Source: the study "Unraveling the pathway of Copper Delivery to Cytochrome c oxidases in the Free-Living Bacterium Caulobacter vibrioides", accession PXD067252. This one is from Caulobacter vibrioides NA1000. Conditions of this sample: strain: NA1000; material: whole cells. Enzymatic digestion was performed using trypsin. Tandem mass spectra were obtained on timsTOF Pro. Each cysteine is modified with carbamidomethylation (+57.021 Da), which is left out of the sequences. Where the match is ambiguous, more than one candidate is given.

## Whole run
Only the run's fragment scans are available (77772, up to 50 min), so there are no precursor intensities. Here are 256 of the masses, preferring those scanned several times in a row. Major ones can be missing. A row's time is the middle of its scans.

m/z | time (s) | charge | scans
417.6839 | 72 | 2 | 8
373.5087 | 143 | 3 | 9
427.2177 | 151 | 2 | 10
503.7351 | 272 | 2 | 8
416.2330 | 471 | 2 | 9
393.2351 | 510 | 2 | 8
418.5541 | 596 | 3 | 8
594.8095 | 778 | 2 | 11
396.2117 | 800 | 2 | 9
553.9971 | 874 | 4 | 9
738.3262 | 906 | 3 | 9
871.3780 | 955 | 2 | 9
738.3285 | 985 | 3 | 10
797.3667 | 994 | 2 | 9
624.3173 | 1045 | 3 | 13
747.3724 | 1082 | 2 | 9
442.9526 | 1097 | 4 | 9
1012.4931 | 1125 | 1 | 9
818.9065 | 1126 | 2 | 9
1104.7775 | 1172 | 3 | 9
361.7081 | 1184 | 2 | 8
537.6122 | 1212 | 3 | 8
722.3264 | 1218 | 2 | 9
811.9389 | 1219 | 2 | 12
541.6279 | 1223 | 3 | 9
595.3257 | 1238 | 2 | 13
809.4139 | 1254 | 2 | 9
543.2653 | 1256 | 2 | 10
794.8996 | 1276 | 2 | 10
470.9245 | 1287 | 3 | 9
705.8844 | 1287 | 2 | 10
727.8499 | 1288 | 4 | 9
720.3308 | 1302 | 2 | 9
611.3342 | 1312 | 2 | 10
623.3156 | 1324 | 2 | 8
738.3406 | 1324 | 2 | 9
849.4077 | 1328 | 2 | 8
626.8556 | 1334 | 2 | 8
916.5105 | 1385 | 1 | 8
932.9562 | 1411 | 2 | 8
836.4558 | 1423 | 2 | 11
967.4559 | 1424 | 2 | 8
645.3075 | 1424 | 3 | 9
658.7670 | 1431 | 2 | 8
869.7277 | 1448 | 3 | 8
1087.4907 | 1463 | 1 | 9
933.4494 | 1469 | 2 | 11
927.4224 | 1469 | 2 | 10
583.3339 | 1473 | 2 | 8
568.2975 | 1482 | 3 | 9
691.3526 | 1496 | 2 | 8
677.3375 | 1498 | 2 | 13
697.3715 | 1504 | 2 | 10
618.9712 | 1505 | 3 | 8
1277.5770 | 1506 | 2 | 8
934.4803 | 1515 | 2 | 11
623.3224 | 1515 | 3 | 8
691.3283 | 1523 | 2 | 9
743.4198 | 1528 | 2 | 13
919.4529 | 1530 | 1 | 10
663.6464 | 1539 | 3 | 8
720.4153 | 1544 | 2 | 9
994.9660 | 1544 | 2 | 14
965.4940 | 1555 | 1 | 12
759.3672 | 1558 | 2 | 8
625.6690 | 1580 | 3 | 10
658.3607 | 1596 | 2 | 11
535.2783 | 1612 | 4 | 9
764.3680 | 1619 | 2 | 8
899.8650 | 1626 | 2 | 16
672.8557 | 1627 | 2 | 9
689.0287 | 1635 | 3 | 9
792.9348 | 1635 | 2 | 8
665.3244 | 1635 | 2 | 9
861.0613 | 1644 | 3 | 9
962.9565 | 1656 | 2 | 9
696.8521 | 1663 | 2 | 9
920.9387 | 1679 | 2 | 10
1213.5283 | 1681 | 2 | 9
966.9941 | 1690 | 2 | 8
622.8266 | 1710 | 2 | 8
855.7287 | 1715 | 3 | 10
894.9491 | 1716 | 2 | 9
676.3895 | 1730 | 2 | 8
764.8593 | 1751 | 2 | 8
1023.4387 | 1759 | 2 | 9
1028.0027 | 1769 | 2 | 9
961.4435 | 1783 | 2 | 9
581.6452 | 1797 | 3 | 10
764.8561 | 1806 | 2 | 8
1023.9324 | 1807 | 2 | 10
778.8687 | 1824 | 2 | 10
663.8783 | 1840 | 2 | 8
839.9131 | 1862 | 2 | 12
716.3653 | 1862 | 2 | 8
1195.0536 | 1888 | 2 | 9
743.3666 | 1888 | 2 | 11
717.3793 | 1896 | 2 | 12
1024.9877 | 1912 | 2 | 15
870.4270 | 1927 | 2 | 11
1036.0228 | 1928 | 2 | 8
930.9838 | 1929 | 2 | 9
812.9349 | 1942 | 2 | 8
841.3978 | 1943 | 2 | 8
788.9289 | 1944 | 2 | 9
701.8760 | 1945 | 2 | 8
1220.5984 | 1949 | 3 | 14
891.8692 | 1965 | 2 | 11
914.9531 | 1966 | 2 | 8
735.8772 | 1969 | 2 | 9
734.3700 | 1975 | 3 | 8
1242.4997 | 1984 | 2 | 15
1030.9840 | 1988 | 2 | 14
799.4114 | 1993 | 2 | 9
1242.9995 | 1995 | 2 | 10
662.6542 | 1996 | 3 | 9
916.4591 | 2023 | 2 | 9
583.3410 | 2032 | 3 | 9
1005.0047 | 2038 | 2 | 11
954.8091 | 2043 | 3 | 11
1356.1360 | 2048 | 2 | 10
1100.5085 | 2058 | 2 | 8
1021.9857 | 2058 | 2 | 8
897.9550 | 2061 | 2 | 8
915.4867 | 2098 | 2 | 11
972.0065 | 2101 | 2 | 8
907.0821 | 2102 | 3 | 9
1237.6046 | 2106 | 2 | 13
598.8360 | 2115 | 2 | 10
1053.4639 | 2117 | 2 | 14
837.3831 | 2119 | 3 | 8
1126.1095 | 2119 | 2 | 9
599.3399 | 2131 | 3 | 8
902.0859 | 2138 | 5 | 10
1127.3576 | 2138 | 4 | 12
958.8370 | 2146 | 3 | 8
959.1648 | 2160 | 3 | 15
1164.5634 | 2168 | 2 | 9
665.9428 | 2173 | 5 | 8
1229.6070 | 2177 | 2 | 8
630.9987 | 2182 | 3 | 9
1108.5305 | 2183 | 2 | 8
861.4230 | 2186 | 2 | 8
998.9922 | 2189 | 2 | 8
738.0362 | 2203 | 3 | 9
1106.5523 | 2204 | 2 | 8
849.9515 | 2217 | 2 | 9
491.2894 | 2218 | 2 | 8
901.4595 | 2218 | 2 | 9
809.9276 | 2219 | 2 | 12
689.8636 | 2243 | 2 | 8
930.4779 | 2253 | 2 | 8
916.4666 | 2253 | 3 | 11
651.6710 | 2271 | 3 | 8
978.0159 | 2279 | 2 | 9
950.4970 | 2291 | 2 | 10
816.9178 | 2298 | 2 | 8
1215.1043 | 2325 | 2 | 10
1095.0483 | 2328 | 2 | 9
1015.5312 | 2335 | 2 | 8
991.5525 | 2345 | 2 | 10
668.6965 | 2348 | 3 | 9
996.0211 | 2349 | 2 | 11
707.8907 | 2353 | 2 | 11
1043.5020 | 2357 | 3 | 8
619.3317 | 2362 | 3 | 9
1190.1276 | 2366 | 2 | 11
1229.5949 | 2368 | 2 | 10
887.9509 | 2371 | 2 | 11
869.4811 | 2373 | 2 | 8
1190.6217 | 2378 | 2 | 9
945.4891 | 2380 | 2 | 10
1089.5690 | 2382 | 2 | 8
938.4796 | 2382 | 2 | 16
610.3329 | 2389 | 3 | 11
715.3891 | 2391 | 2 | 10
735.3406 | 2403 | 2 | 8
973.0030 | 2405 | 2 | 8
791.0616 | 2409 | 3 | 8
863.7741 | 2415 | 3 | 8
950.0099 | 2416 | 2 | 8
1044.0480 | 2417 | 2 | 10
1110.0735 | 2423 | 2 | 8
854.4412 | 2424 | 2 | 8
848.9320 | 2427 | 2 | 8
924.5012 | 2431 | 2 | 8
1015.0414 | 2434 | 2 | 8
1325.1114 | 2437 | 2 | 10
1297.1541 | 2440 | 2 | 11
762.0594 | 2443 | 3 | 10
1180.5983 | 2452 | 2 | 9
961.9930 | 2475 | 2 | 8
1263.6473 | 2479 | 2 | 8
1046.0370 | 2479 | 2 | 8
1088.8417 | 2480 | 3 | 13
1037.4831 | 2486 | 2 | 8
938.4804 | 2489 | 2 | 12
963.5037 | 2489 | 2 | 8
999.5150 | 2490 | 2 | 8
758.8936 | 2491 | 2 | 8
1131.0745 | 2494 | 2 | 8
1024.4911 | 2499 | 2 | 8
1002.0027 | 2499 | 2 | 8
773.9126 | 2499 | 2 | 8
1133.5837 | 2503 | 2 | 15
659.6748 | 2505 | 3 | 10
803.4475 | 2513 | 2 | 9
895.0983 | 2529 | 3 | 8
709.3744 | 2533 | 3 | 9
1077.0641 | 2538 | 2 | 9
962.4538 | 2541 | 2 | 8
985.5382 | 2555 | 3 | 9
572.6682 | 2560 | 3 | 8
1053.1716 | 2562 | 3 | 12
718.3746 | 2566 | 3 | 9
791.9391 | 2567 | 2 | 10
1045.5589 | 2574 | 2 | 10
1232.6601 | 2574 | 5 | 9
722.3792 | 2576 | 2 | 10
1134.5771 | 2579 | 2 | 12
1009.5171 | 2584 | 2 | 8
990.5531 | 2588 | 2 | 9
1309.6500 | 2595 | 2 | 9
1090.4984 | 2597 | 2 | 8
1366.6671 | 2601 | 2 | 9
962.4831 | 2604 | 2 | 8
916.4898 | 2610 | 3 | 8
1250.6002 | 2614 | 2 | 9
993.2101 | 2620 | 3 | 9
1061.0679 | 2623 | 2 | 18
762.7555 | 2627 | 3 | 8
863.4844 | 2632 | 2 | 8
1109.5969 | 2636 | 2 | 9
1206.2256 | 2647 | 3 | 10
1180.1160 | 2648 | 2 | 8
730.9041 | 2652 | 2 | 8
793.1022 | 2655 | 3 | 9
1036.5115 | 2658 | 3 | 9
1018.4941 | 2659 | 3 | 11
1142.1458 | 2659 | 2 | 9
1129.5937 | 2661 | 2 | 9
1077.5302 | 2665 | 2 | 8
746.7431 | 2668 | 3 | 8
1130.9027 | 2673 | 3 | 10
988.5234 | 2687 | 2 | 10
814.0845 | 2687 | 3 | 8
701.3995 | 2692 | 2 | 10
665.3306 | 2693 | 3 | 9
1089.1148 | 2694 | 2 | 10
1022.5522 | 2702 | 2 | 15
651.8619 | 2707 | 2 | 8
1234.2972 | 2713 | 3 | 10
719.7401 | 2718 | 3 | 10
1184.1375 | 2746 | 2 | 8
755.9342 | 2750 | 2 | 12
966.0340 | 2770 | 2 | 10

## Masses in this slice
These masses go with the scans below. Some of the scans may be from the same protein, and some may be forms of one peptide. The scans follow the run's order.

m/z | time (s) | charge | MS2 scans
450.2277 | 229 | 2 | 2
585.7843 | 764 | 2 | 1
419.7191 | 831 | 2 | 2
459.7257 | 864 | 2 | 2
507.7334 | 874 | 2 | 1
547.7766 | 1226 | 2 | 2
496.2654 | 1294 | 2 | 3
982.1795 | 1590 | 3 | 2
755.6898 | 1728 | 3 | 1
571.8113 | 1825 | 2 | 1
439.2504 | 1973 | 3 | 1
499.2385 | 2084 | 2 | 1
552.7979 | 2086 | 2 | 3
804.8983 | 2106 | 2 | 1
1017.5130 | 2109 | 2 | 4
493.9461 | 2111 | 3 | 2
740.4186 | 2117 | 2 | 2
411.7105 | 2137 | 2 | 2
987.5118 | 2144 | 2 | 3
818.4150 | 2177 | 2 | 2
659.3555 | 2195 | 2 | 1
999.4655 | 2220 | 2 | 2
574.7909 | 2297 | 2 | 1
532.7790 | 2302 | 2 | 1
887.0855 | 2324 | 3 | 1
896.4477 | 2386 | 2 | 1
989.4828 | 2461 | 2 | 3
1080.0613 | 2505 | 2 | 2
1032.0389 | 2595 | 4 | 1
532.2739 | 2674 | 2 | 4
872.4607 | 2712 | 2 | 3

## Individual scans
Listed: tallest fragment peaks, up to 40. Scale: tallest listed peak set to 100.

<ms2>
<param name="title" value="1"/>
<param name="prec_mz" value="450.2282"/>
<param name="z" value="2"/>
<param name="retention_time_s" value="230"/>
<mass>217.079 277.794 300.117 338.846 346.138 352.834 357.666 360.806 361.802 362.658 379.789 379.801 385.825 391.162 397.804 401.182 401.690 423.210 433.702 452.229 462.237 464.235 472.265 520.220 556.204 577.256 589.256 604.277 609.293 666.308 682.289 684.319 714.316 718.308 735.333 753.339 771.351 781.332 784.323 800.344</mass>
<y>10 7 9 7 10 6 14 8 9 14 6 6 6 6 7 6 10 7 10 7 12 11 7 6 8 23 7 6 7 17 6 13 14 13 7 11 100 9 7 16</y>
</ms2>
Best match: KSGYTSEK
Certainty: 99%
Marked peaks: [(464.235, "y4"), (609.293, "y5-H2O"), (666.308, "y6-H2O"), (684.319, "y6"), (735.333, "b7-H2O"), (753.339, "b7"), (771.351, "y7")]

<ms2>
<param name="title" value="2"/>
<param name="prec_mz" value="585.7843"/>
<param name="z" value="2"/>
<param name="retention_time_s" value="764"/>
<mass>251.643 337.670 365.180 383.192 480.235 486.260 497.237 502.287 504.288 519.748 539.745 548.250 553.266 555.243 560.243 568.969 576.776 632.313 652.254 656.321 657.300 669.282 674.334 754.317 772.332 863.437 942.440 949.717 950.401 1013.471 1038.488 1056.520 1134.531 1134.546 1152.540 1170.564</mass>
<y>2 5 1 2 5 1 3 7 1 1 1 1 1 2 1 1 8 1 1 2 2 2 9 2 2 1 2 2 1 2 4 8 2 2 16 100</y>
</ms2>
Best match: NPGLDGDGNRR
Certainty: 45%
Other candidates: NPGIDGDGNRR [45%]
These differ only by I and L, which have the same mass.
Marked peaks, taking the likeliest candidate: [(337.670, "y6++"), (365.180, "b4-NH3"), (383.192, "PGLD internal"), (480.235, "y9++"), (497.237, "b5"), (502.287, "y4"), (555.243, "PGLDGD internal"), (576.776, "p-H2O++"), (652.254, "b7-NH3"), (656.321, "y6-H2O"), (657.300, "y6-NH3"), (669.282, "b7"), (674.334, "y6"), (772.332, "y7-NH3"), (942.440, "y9-NH3"), (1056.520, "y10"), (1170.564, "p")]

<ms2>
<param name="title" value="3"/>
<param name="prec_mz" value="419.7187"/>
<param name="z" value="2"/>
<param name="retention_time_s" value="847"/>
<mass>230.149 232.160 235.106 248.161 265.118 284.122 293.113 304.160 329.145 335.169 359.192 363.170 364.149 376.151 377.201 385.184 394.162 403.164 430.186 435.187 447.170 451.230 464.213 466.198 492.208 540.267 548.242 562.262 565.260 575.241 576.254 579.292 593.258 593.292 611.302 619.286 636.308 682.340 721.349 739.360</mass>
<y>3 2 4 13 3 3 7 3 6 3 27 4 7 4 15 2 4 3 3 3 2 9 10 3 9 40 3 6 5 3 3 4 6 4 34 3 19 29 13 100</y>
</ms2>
Best match: VGAAYETK
Certainty: 99%
Marked peaks: [(230.149, "y2-H2O"), (235.106, "AY internal"), (248.161, "y2"), (265.118, "YE-CO internal"), (293.113, "YE internal"), (359.192, "y3-H2O"), (364.149, "AYE internal"), (376.151, "YET-H2O internal"), (377.201, "y3"), (394.162, "YET internal"), (435.187, "AAYE internal"), (540.267, "y4"), (593.292, "y5-H2O"), (611.302, "y5"), (682.340, "y6"), (721.349, "y7-H2O"), (739.360, "y7")]

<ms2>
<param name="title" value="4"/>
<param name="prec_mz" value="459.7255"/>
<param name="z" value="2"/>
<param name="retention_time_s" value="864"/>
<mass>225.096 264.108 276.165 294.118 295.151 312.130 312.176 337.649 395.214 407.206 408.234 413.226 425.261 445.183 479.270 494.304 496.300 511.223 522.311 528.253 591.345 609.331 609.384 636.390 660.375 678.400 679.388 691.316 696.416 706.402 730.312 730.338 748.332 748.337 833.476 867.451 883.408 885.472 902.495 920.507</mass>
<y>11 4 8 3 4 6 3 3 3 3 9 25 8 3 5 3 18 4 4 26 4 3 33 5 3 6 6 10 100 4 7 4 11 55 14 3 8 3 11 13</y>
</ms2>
Best match: GLGYDHTR
Certainty: 99%
Marked peaks: [(276.165, "y2"), (337.649, "y5-NH3++"), (395.214, "y3-H2O"), (413.226, "y3"), (511.223, "y4-NH3"), (528.253, "y4"), (691.316, "y5"), (748.337, "y6")]

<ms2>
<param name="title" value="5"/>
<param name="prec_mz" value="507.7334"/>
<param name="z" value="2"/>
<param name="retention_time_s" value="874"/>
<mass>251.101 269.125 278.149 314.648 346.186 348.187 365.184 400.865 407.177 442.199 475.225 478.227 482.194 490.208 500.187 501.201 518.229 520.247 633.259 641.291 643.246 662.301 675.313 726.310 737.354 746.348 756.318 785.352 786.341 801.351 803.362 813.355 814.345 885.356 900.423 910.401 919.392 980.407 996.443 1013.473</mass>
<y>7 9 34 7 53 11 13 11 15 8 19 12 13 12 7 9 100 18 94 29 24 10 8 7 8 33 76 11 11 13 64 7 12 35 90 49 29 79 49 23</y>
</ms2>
Best match: NPGLDGDGNR
Certainty: 50%
Other candidates: NPGIDGDGNR [50%]
These differ only by I and L, which have the same mass.
Marked peaks, taking the likeliest candidate: [(269.125, "b3"), (346.186, "y3"), (365.184, "b4-NH3"), (442.199, "y9-NH3++"), (501.201, "y5-NH3"), (518.229, "y5"), (633.259, "y6"), (726.310, "b8"), (746.348, "y7"), (785.352, "y8-H2O"), (786.341, "y8-NH3"), (803.362, "y8"), (900.423, "y9")]

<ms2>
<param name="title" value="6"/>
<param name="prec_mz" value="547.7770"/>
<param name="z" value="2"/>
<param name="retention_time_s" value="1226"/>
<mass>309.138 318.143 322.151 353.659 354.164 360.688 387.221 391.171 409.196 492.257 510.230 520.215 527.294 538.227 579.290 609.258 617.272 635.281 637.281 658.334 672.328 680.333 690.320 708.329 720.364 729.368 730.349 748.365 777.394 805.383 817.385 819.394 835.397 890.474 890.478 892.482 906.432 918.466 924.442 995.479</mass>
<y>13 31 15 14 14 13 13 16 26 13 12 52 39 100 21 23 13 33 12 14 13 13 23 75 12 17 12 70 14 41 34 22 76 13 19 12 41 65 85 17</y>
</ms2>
Best match: VAPSHSEPLSA
Certainty: 99%
Marked peaks: [(322.151, "PSH internal"), (387.221, "y4"), (492.257, "b5"), (538.227, "PSHSE internal"), (579.290, "b6"), (635.281, "PSHSEP internal"), (680.333, "a7"), (690.320, "b7-H2O"), (708.329, "b7"), (777.394, "a8"), (805.383, "b8"), (890.474, "a9"), (906.432, "y9-H2O"), (918.466, "b9"), (924.442, "y9"), (995.479, "y10")]

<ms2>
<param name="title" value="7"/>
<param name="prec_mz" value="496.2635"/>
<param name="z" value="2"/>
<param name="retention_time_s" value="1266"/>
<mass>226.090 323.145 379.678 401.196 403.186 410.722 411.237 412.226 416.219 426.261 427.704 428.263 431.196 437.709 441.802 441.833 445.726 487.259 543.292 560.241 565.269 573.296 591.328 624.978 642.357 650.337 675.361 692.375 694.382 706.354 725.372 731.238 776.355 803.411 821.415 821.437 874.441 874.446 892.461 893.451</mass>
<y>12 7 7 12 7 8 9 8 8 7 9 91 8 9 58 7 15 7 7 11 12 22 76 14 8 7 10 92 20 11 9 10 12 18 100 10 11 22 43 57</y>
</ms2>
Best match: VAETYPGVR
Certainty: 99%
Marked peaks: [(401.196, "b4"), (411.237, "y4-NH3"), (428.263, "y4"), (487.259, "p-H2O++"), (591.328, "y5"), (692.375, "y6"), (803.411, "y7-H2O"), (821.415, "y7"), (874.441, "y8-H2O"), (892.461, "y8")]

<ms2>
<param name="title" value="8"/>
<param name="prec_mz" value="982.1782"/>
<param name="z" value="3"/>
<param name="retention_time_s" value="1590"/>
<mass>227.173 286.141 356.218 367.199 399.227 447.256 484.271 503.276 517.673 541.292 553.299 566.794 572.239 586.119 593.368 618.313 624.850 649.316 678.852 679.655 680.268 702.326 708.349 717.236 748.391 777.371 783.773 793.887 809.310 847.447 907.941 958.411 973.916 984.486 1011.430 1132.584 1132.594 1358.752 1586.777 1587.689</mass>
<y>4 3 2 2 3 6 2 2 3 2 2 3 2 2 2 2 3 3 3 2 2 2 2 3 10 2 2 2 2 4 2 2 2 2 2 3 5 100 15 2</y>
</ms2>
Best match: unidentified

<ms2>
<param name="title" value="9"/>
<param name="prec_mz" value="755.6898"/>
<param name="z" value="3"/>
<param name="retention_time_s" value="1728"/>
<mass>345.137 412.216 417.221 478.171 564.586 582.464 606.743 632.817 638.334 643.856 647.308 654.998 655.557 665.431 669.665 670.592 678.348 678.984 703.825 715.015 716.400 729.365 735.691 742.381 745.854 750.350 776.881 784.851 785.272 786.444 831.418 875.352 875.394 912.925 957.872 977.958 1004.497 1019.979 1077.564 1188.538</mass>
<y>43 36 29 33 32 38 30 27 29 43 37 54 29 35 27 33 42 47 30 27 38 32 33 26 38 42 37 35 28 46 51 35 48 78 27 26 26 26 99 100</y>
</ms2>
Best match: ADGTVSKEDAVDM[+15.9949]VDQVEGGVK
Certainty: 60%
Marked peaks: [(345.137, "b4"), (716.400, "y7"), (831.418, "y8"), (1188.538, "b12")]

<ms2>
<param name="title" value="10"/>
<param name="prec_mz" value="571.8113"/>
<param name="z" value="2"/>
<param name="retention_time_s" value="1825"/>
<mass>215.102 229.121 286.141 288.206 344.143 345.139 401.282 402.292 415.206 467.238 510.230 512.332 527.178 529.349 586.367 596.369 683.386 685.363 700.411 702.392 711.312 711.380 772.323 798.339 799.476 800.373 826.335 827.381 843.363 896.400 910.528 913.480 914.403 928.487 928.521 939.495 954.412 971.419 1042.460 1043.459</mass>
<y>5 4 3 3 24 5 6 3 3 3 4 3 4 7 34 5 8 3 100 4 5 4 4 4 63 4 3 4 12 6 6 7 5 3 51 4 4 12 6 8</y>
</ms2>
Best match: DVEVNGQLIR
Certainty: 99%
Marked peaks: [(215.102, "b2"), (288.206, "y2"), (344.143, "b3"), (401.282, "y3"), (529.349, "y4"), (586.367, "y5"), (683.386, "y6-NH3"), (700.411, "y6"), (799.476, "y7"), (928.521, "y8")]

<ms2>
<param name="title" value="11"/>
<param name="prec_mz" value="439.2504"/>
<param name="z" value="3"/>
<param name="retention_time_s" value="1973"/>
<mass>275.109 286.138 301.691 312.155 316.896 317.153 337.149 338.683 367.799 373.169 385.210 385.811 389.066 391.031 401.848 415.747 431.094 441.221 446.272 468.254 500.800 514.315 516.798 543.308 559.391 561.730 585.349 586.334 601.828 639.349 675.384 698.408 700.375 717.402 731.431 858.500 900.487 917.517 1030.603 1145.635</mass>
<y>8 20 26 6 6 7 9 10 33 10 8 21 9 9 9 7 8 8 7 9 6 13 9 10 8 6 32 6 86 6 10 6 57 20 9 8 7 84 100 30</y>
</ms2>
Best match: IGDLSLDASLRR
Certainty: 99%
Marked peaks: [(286.138, "b3"), (301.691, "y5++"), (415.747, "y7++"), (514.315, "y4-NH3"), (585.349, "y5-NH3"), (601.828, "y11++"), (700.375, "y6-NH3"), (717.402, "y6"), (900.487, "y8-NH3"), (917.517, "y8"), (1030.603, "y9"), (1145.635, "y10")]

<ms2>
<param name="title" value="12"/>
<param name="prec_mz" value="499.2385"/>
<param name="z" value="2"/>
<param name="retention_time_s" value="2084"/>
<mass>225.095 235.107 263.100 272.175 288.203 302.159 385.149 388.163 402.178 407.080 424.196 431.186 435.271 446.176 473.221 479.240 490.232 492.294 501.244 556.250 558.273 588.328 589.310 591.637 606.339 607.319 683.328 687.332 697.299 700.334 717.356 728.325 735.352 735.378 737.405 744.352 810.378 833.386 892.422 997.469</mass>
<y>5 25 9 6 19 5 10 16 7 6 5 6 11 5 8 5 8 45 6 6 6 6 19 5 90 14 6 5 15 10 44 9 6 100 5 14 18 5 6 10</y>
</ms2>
Best match: DFENGFIR
Certainty: 99%
Marked peaks: [(235.107, "a2"), (263.100, "b2"), (288.203, "y2"), (435.271, "y3"), (490.232, "p-H2O++"), (492.294, "y4"), (589.310, "y5-NH3"), (606.339, "y5"), (735.378, "y6"), (997.469, "p")]

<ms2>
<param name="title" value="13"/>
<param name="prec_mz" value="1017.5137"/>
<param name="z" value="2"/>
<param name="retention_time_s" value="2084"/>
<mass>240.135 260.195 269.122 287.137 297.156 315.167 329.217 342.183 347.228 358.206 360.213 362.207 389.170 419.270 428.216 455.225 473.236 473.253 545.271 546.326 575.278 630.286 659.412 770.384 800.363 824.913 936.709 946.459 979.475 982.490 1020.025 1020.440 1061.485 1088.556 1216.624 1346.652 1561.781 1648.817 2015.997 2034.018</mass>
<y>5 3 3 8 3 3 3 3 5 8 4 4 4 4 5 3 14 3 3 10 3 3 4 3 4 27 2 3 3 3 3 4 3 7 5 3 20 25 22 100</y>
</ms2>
Best match: ASQVSPTFQN[+0.9840]GEQIQASLK
Certainty: 98%
Marked peaks: [(260.195, "y2"), (269.122, "b3-H2O"), (287.137, "b3"), (297.156, "SQV-H2O internal"), (315.167, "SQV internal"), (329.217, "y3-H2O"), (347.228, "y3"), (428.216, "GEQI internal"), (455.225, "b5-H2O"), (473.236, "b5"), (546.326, "y5"), (659.412, "y6"), (824.913, "y15++"), (946.459, "b9"), (1061.485, "b10"), (1088.556, "y10"), (1216.624, "y11"), (1346.652, "y12-NH3"), (1561.781, "y14"), (1648.817, "y15"), (2034.018, "p")]

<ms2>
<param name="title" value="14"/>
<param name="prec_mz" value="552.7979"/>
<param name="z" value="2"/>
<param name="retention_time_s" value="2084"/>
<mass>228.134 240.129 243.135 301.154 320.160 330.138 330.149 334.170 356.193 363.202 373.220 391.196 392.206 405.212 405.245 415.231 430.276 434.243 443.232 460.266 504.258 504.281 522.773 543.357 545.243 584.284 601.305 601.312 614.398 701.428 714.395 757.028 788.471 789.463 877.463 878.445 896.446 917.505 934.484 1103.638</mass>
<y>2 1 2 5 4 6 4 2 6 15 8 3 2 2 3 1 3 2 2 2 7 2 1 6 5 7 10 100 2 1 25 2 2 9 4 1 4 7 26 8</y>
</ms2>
Best match: AVGYLPMPTR
Certainty: 99%
Marked peaks: [(228.134, "b3"), (320.160, "VGY internal"), (330.149, "MPT internal"), (356.193, "y3-NH3"), (363.202, "a4"), (373.220, "y3"), (391.196, "b4"), (504.258, "y4"), (504.281, "b5"), (584.284, "y5-NH3"), (601.312, "y5"), (714.395, "y6"), (877.463, "y7"), (934.484, "y8")]
Probably co-isolated: SVESSALAALR/2 at m/z 552.31, with y4 430.276, y5 543.357, y6 614.398, y7 701.428, y9 917.505

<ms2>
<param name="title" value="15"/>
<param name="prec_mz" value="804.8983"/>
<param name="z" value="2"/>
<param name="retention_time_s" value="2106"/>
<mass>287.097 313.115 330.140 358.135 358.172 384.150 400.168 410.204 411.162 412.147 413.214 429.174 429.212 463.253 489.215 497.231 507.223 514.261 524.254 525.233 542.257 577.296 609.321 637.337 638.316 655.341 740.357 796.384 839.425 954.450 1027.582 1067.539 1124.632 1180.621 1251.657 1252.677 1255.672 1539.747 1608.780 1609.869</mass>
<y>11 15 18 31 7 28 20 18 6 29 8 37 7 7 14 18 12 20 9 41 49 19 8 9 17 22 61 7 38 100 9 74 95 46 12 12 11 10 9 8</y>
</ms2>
Best match: GDNAALLDVYNSAGTK
Certainty: 99%
Marked peaks: [(287.097, "b3"), (330.140, "a4"), (358.135, "b4"), (411.162, "b5-H2O"), (412.147, "b5-NH3"), (429.174, "b5"), (463.253, "y5"), (514.261, "a6"), (525.233, "b6-NH3"), (542.257, "b6"), (577.296, "y6"), (637.337, "b7-H2O"), (638.316, "b7-NH3"), (655.341, "b7"), (740.357, "y7"), (796.384, "p-NH3++"), (839.425, "y8"), (954.450, "y9"), (1067.539, "y10"), (1180.621, "y11"), (1251.657, "y12"), (1608.780, "p")]

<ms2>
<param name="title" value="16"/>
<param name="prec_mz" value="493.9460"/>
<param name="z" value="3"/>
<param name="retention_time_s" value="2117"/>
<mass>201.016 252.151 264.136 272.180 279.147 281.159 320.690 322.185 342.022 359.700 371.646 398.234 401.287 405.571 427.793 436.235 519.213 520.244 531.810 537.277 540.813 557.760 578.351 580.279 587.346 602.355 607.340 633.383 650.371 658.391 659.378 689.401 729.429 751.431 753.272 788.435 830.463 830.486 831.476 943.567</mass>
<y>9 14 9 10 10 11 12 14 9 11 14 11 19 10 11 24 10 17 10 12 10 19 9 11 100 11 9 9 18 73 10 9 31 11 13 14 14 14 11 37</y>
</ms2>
Best match: TNALHLTAAGEILR
Certainty: 99%
Marked peaks: [(320.690, "y6-H2O++"), (401.287, "y3"), (436.235, "NALH internal"), (520.244, "b5-NH3"), (531.810, "y10-H2O++"), (537.277, "b5"), (540.813, "y10++"), (587.346, "y5"), (650.371, "b6"), (658.391, "y6"), (729.429, "y7"), (830.463, "y8"), (943.567, "y9")]

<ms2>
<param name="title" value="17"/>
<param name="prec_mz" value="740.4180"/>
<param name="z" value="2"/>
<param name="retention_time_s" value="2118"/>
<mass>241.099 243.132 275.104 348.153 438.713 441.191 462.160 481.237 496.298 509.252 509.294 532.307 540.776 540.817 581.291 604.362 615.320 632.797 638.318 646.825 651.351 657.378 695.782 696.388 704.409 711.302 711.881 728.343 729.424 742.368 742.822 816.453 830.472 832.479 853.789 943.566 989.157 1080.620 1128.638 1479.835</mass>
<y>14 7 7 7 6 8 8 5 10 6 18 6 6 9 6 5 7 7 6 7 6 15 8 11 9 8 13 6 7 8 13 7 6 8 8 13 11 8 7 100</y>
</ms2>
Same neutral mass as scan 16, at another charge and at about the same time. Shared peaks include that scan's y7, y8, y9 and y10++.
Best match: TNALHLTAAGEILR
Certainty: 90%
Marked peaks: [(532.307, "y10-NH3++"), (540.817, "y10++"), (729.424, "y7"), (830.472, "y8"), (943.566, "y9"), (1080.620, "y10"), (1479.835, "p")]

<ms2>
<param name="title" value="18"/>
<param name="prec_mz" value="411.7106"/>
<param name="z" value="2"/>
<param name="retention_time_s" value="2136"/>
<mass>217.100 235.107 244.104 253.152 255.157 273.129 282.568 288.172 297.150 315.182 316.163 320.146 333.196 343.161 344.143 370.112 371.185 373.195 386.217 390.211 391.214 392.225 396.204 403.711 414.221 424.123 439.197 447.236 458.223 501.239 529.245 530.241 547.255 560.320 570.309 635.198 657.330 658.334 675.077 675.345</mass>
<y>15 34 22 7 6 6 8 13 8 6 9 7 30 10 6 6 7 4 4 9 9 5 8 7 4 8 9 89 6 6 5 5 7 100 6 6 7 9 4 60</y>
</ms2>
Best match: FDIGGWK
Certainty: 99%
Marked peaks: [(235.107, "a2"), (315.182, "y2-H2O"), (316.163, "y2-NH3"), (333.196, "y2"), (343.161, "DIGG internal"), (390.211, "y3"), (447.236, "y4"), (560.320, "y5"), (657.330, "y6-H2O"), (675.345, "y6")]

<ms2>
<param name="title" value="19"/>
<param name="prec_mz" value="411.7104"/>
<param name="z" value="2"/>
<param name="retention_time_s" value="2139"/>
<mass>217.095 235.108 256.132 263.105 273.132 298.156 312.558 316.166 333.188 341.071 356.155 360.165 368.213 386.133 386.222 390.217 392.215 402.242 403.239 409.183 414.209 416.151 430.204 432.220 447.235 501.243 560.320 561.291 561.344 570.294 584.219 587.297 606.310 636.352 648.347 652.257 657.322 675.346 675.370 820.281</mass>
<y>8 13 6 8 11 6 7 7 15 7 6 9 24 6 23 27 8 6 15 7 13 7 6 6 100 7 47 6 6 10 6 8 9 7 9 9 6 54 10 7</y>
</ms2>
The same precursor as scan 18 and at about the same time. Recurring here: that scan's y2, y3, y4, y5 and y6.
Best match: FDIGGWK
Certainty: 99%
Marked peaks: [(235.108, "a2"), (263.105, "b2"), (316.166, "y2-NH3"), (333.188, "y2"), (390.217, "y3"), (430.204, "y4-NH3"), (447.235, "y4"), (560.320, "y5"), (675.346, "y6")]

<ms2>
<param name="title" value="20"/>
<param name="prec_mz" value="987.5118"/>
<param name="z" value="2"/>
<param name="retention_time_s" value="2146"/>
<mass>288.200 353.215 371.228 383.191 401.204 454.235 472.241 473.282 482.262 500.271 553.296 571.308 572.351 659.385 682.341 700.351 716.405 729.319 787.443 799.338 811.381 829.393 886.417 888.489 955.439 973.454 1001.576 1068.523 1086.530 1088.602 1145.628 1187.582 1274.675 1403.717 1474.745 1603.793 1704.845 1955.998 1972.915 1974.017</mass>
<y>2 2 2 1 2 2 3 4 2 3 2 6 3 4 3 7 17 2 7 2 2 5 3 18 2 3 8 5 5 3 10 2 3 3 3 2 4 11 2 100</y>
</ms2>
Best match: VGLTEAEEGSITAGSVNAIR
Certainty: 99%
Marked peaks: [(288.200, "y2"), (353.215, "b4-H2O"), (371.228, "b4"), (401.204, "GLTE internal"), (473.282, "y4"), (482.262, "b5-H2O"), (500.271, "b5"), (553.296, "b6-H2O"), (571.308, "b6"), (572.351, "y5"), (659.385, "y6"), (682.341, "b7-H2O"), (700.351, "b7"), (716.405, "y7"), (787.443, "y8"), (811.381, "b8-H2O"), (829.393, "b8"), (886.417, "b9"), (888.489, "y9"), (955.439, "b10-H2O"), (973.454, "b10"), (1001.576, "y10"), (1068.523, "b11-H2O"), (1086.530, "b11"), (1088.602, "y11"), (1145.628, "y12"), (1187.582, "b12"), (1274.675, "y13"), (1403.717, "y14"), (1474.745, "y15"), (1603.793, "y16"), (1704.845, "y17"), (1974.017, "p")]

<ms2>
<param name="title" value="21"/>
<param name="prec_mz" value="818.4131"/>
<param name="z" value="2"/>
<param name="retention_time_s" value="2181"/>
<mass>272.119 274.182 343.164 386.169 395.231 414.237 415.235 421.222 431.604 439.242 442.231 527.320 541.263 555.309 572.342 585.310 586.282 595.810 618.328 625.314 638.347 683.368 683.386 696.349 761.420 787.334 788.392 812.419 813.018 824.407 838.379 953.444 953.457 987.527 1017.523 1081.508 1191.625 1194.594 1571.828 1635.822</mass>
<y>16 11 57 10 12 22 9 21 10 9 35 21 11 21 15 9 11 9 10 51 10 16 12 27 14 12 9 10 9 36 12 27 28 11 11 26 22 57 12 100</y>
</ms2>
Best match: AVGDVLQEQAGFM[+15.9949]VR
Certainty: 99%
Marked peaks: [(274.182, "y2"), (343.164, "b4"), (386.169, "QEQ internal"), (414.237, "a5"), (421.222, "y3"), (442.231, "b5"), (527.320, "a6"), (541.263, "y9++"), (555.309, "b6"), (625.314, "y5"), (683.368, "b7"), (696.349, "y6"), (812.419, "b8"), (824.407, "y7"), (953.457, "y8"), (1081.508, "y9"), (1194.594, "y10"), (1635.822, "p")]

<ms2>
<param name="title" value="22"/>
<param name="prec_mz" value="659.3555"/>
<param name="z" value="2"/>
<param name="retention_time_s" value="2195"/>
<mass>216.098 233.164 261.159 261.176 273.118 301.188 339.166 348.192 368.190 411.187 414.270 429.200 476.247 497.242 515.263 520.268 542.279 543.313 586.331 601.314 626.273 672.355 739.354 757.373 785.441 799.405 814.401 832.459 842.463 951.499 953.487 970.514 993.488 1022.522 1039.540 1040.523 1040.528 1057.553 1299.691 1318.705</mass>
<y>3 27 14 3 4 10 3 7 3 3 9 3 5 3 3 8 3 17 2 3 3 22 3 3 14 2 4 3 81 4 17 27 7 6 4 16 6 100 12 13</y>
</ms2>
Best match: FLSQGLEELGPK
Certainty: 99%
Marked peaks: [(216.098, "SQ internal"), (233.164, "a2"), (261.159, "b2"), (273.118, "SQG internal"), (301.188, "y3"), (348.192, "b3"), (414.270, "y4"), (429.200, "GLEE internal"), (476.247, "b4"), (515.263, "b5-H2O"), (543.313, "y5"), (672.355, "y6"), (785.441, "y7"), (842.463, "y8"), (953.487, "y9-NH3"), (970.514, "y9"), (1039.540, "y10-H2O"), (1040.528, "y10-NH3"), (1057.553, "y10")]

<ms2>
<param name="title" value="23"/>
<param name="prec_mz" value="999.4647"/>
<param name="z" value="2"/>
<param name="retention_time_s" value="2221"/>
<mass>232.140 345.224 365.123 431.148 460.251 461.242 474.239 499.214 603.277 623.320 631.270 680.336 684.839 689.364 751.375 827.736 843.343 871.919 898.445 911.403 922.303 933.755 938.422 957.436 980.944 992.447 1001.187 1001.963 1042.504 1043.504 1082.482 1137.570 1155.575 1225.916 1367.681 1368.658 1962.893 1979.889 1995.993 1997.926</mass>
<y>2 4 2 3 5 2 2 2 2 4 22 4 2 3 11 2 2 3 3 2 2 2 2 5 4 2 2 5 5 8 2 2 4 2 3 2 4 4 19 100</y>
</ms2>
Best match: VTGSNGDPDIGSFAGYDIGR
Certainty: 99%
Marked peaks: [(232.140, "y2"), (345.224, "y3"), (460.251, "y4"), (499.214, "b6-NH3"), (603.277, "a7"), (623.320, "y5"), (631.270, "b7"), (680.336, "y6"), (751.375, "y7"), (843.343, "b9"), (898.445, "y8"), (938.422, "b10-H2O"), (1042.504, "y10"), (1082.482, "b12-H2O"), (1137.570, "y11-H2O"), (1155.575, "y11"), (1997.926, "p")]

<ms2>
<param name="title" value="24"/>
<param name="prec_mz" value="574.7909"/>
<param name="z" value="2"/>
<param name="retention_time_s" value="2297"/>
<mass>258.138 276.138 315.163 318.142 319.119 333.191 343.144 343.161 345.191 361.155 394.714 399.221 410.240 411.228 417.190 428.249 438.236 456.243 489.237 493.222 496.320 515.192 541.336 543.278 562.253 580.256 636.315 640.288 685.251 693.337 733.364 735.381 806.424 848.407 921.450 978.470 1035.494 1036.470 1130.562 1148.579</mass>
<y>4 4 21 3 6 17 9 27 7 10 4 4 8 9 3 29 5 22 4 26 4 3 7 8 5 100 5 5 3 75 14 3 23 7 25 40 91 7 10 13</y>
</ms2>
Best match: LGGDILSCWK
Certainty: 99%
Marked peaks: [(333.191, "y2"), (343.144, "LSC-H2O internal"), (343.161, "b4"), (361.155, "LSC internal"), (394.714, "y6-H2O++"), (399.221, "GDIL internal"), (428.249, "a5"), (438.236, "b5-H2O"), (456.243, "b5"), (493.222, "y3"), (580.256, "y4"), (693.337, "y5"), (806.424, "y6"), (921.450, "y7"), (978.470, "y8"), (1035.494, "y9"), (1148.579, "p")]

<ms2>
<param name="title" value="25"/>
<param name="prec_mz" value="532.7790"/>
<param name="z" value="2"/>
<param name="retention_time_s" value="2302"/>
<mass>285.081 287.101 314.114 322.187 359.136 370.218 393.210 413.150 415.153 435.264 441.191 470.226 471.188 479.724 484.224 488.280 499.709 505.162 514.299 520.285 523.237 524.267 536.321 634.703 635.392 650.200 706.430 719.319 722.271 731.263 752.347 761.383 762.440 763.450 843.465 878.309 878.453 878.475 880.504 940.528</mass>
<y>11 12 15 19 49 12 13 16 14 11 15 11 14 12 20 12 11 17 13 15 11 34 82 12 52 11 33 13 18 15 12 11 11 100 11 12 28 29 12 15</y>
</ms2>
Best match: WDGAVLTFR
Certainty: 99%
Marked peaks: [(322.187, "y2"), (359.136, "b3"), (524.267, "p-NH3++"), (536.321, "y4"), (635.392, "y5"), (706.430, "y6"), (763.450, "y7"), (878.475, "y8")]

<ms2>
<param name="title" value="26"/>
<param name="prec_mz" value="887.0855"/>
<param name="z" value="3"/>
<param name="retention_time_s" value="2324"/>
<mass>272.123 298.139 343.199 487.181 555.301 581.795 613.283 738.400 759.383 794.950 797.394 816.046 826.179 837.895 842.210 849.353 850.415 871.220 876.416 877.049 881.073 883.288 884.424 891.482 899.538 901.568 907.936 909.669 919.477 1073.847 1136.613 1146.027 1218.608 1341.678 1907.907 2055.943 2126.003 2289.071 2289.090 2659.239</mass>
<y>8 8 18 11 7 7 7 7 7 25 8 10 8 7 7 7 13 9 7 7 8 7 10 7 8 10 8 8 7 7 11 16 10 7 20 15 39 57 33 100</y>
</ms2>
Best match: VDGVYAFPHPFGCSQLGDDLAHTR
Certainty: 60%
Marked peaks: [(272.123, "b3"), (881.073, "p-H2O+++"), (884.424, "y8"), (907.936, "b17-H2O++"), (1907.907, "y17"), (2126.003, "y19"), (2289.071, "y20"), (2659.239, "p")]

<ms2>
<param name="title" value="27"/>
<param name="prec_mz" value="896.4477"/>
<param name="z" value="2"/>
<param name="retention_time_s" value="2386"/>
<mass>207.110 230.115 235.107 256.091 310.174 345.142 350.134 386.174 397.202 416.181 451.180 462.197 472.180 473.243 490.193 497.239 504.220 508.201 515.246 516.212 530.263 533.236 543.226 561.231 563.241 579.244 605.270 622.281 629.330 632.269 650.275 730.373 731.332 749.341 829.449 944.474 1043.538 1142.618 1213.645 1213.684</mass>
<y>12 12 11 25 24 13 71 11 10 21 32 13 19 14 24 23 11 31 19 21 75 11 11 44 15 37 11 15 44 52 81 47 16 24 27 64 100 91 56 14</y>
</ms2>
Best match: SFDTGAAVVDVTVGYYK
Certainty: 99%
Marked peaks: [(207.110, "a2"), (230.115, "TGA internal"), (235.107, "b2"), (310.174, "y2"), (345.142, "DTGA internal"), (350.134, "b3"), (451.180, "b4"), (473.243, "y3"), (490.193, "b5-H2O"), (508.201, "b5"), (530.263, "y4"), (561.231, "b6-H2O"), (579.244, "b6"), (622.281, "a7"), (629.330, "y5"), (632.269, "b7-H2O"), (650.275, "b7"), (730.373, "y6"), (731.332, "b8-H2O"), (749.341, "b8"), (829.449, "y7"), (944.474, "y8"), (1043.538, "y9"), (1142.618, "y10"), (1213.645, "y11")]

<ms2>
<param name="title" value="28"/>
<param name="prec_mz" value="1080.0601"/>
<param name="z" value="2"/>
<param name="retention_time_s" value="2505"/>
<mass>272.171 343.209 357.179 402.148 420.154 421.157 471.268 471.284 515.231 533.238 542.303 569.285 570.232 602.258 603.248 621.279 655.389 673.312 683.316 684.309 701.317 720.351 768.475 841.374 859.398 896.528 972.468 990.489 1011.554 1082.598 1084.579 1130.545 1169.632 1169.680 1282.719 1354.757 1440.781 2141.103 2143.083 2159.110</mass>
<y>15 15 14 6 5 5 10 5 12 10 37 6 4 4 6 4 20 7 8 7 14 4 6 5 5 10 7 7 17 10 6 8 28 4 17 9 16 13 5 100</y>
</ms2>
Best match: MNSSISVSALSADQILAQAPR
Certainty: 99%
Marked peaks: [(272.171, "y2"), (343.209, "y3"), (357.179, "DQI internal"), (402.148, "b4-H2O"), (420.154, "b4"), (471.268, "y4"), (515.231, "b5-H2O"), (533.238, "b5"), (542.303, "y5"), (602.258, "b6-H2O"), (603.248, "b6-NH3"), (655.389, "y6"), (701.317, "b7-H2O"), (768.475, "y7"), (859.398, "b9-H2O"), (896.528, "y8"), (972.468, "b10-H2O"), (990.489, "b10"), (1011.554, "y9"), (1082.598, "y10"), (1130.545, "b12-H2O"), (1169.632, "y11"), (1282.719, "y12"), (1440.781, "y14"), (2159.110, "p")]

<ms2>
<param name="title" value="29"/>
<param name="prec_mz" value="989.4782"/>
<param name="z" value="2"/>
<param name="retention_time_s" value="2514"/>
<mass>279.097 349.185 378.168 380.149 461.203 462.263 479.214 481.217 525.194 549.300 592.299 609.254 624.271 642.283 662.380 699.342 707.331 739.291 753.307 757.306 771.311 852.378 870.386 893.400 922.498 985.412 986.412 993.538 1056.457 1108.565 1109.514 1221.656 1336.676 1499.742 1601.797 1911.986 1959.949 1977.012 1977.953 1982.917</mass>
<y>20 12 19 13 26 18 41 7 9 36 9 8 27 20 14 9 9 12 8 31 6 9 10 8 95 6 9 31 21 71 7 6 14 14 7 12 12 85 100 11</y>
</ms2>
Best match: YDVTYDIDAPYLSLSSR
Certainty: 99%
Marked peaks: [(279.097, "b2"), (349.185, "y3"), (378.168, "b3"), (461.203, "b4-H2O"), (462.263, "y4"), (479.214, "b4"), (549.300, "y5"), (624.271, "b5-H2O"), (642.283, "b5"), (662.380, "y6"), (739.291, "b6-H2O"), (757.306, "b6"), (852.378, "b7-H2O"), (870.386, "b7"), (922.498, "y8"), (985.412, "b8"), (993.538, "y9"), (1056.457, "b9"), (1108.565, "y10"), (1221.656, "y11"), (1336.676, "y12"), (1499.742, "y13"), (1977.953, "p")]

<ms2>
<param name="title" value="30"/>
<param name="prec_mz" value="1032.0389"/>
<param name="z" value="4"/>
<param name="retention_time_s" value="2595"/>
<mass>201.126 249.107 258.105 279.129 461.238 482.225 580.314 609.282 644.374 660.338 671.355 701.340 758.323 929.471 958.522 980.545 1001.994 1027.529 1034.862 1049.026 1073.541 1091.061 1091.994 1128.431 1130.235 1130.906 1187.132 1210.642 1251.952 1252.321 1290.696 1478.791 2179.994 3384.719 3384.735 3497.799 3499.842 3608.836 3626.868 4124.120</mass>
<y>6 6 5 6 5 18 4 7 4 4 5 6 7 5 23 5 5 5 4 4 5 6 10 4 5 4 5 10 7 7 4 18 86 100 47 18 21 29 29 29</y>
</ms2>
Best match: no reliable match

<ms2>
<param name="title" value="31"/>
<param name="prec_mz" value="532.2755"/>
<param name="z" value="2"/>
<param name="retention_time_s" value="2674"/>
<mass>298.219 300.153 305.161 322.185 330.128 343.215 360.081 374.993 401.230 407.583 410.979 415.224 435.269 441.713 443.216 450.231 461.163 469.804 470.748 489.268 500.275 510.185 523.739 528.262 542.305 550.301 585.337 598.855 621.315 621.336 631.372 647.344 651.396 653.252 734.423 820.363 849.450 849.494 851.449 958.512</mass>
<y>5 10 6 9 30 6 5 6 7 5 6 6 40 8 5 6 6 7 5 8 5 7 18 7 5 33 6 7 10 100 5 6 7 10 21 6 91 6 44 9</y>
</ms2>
Best match: DVDLADIFR
Certainty: 99%
Marked peaks: [(305.161, "y2-NH3"), (322.185, "y2"), (330.128, "b3"), (435.269, "y3"), (443.216, "b4"), (550.301, "y4"), (621.336, "y5"), (734.423, "y6"), (849.450, "y7")]

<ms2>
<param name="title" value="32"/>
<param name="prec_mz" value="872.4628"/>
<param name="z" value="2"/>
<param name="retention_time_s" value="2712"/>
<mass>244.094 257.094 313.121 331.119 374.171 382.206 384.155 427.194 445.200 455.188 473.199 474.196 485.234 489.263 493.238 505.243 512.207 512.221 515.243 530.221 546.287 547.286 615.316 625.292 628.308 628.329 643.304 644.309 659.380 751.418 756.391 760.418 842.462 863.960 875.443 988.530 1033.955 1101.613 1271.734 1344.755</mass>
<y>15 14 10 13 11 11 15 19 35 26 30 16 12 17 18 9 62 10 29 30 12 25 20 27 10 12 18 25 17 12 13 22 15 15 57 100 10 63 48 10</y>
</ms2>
Best match: GADSAAGLIIDTIGGDGLK
Certainty: 99%
Marked peaks: [(244.094, "b3"), (331.119, "b4"), (384.155, "b5-H2O"), (455.188, "b6-H2O"), (473.199, "b6"), (489.263, "y5"), (512.207, "b7-H2O"), (530.221, "b7"), (546.287, "y6"), (625.292, "b8-H2O"), (643.304, "b8"), (659.380, "y7"), (756.391, "b9"), (760.418, "y8"), (863.960, "p-NH3++"), (875.443, "y9"), (988.530, "y10"), (1101.613, "y11"), (1271.734, "y13")]

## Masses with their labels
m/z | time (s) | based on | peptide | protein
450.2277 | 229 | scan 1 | KSGYTSEK | TonB-dependent receptor SucA (A0A0H3C7C3)
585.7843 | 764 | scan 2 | NPGLDGDGNRR (I or L uncertain) | TonB-dependent receptor SucA (A0A0H3C7C3)
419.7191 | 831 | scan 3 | VGAAYETK | Uncharacterized protein (A0A0H3C615)
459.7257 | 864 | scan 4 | GLGYDHTR | TonB-dependent receptor SucA (A0A0H3C7C3)
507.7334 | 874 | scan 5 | NPGLDGDGNR (I or L uncertain) | TonB-dependent receptor SucA (A0A0H3C7C3)
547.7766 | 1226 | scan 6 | VAPSHSEPLSA | Conserved hypothetical membrane protein (A0A0H3CCH9)
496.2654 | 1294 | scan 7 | VAETYPGVR | Acetyltransferase (A0A0H3C608)
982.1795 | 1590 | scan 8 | unassigned | -
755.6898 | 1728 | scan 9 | ADGTVSKEDAVDM[+15.9949]VDQVEGGVK (uncertain) | TonB-dependent receptor SucA (A0A0H3C7C3), if the peptide is right
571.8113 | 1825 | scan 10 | DVEVNGQLIR | Cytochrome P450 CypX (A0A0H3C733)
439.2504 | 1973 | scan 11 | IGDLSLDASLRR | TonB-dependent receptor SucA (A0A0H3C7C3)
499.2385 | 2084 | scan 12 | DFENGFIR | TonB-dependent receptor SucA (A0A0H3C7C3)
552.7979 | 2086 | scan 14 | AVGYLPMPTR | TonB-dependent receptor SucA (A0A0H3C7C3)
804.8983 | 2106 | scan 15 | GDNAALLDVYNSAGTK | TonB-dependent receptor SucA (A0A0H3C7C3)
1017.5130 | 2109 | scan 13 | ASQVSPTFQN[+0.9840]GEQIQASLK | Uncharacterized protein (A0A0H3C615)
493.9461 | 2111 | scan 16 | TNALHLTAAGEILR | MarR-family transcriptional regulator (A0A0H3C962)
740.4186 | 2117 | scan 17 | TNALHLTAAGEILR | MarR-family transcriptional regulator (A0A0H3C962)
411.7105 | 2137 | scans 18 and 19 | FDIGGWK | TonB-dependent receptor SucA (A0A0H3C7C3)
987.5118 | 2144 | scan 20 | VGLTEAEEGSITAGSVNAIR | TonB-dependent receptor SucA (A0A0H3C7C3)
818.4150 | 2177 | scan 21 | AVGDVLQEQAGFM[+15.9949]VR | Oxidoreductase (A0A0H3C6N8)
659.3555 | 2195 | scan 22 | FLSQGLEELGPK | DUF72 domain-containing protein (A0A0H3CBQ6)
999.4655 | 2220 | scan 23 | VTGSNGDPDIGSFAGYDIGR | TonB-dependent receptor SucA (A0A0H3C7C3)
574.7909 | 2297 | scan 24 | LGGDILSCWK | Ferritin superfamily protein (A0A0H3C532)
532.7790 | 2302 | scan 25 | WDGAVLTFR | Acetyltransferase (A0A0H3C608)
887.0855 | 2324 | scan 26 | VDGVYAFPHPFGCSQLGDDLAHTR (uncertain) | uxaA, if the peptide is right
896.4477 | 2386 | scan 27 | SFDTGAAVVDVTVGYYK | TonB-dependent receptor SucA (A0A0H3C7C3)
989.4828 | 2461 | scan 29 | YDVTYDIDAPYLSLSSR | TonB-dependent receptor SucA (A0A0H3C7C3)
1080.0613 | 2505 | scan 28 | MNSSISVSALSADQILAQAPR | TonB-dependent receptor SucA (A0A0H3C7C3)
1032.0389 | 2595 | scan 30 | unassigned | -
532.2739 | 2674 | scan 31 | DVDLADIFR | Cytochrome P450 CypX (A0A0H3C733)
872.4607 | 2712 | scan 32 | GADSAAGLIIDTIGGDGLK | Uncharacterized protein (A0A0H3C615)

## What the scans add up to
- Scans 1, 2, 4, 5, 11, 12, 14, 15, 18, 19, 20, 23, 27, 28 and 29: 14 peptides of TonB-dependent receptor SucA (CCNA_01194, A0A0H3C7C3). These scans cover residues 53-73, 185-192, 221-228, 239-246, 256-285, 296-306, 327-333, 421-437, 457-472, 494-522 and 781-800 of its 817 residues. Scan 9 may belong here too.
- Scans 3, 13 and 32: 3 peptides of Uncharacterized protein (CCNA_00519, A0A0H3C615). These scans cover residues 66-92 and 145-163 of its 358 residues.
- Scans 7 and 25: 2 peptides of Acetyltransferase (CCNA_00120, A0A0H3C608). These scans cover residues 142-150 and 162-170 of its 172 residues.
- Scans 10 and 31: 2 peptides of Cytochrome P450 CypX (CCNA_00995, A0A0H3C733). These scans cover residues 26-34 and 341-350 of its 444 residues.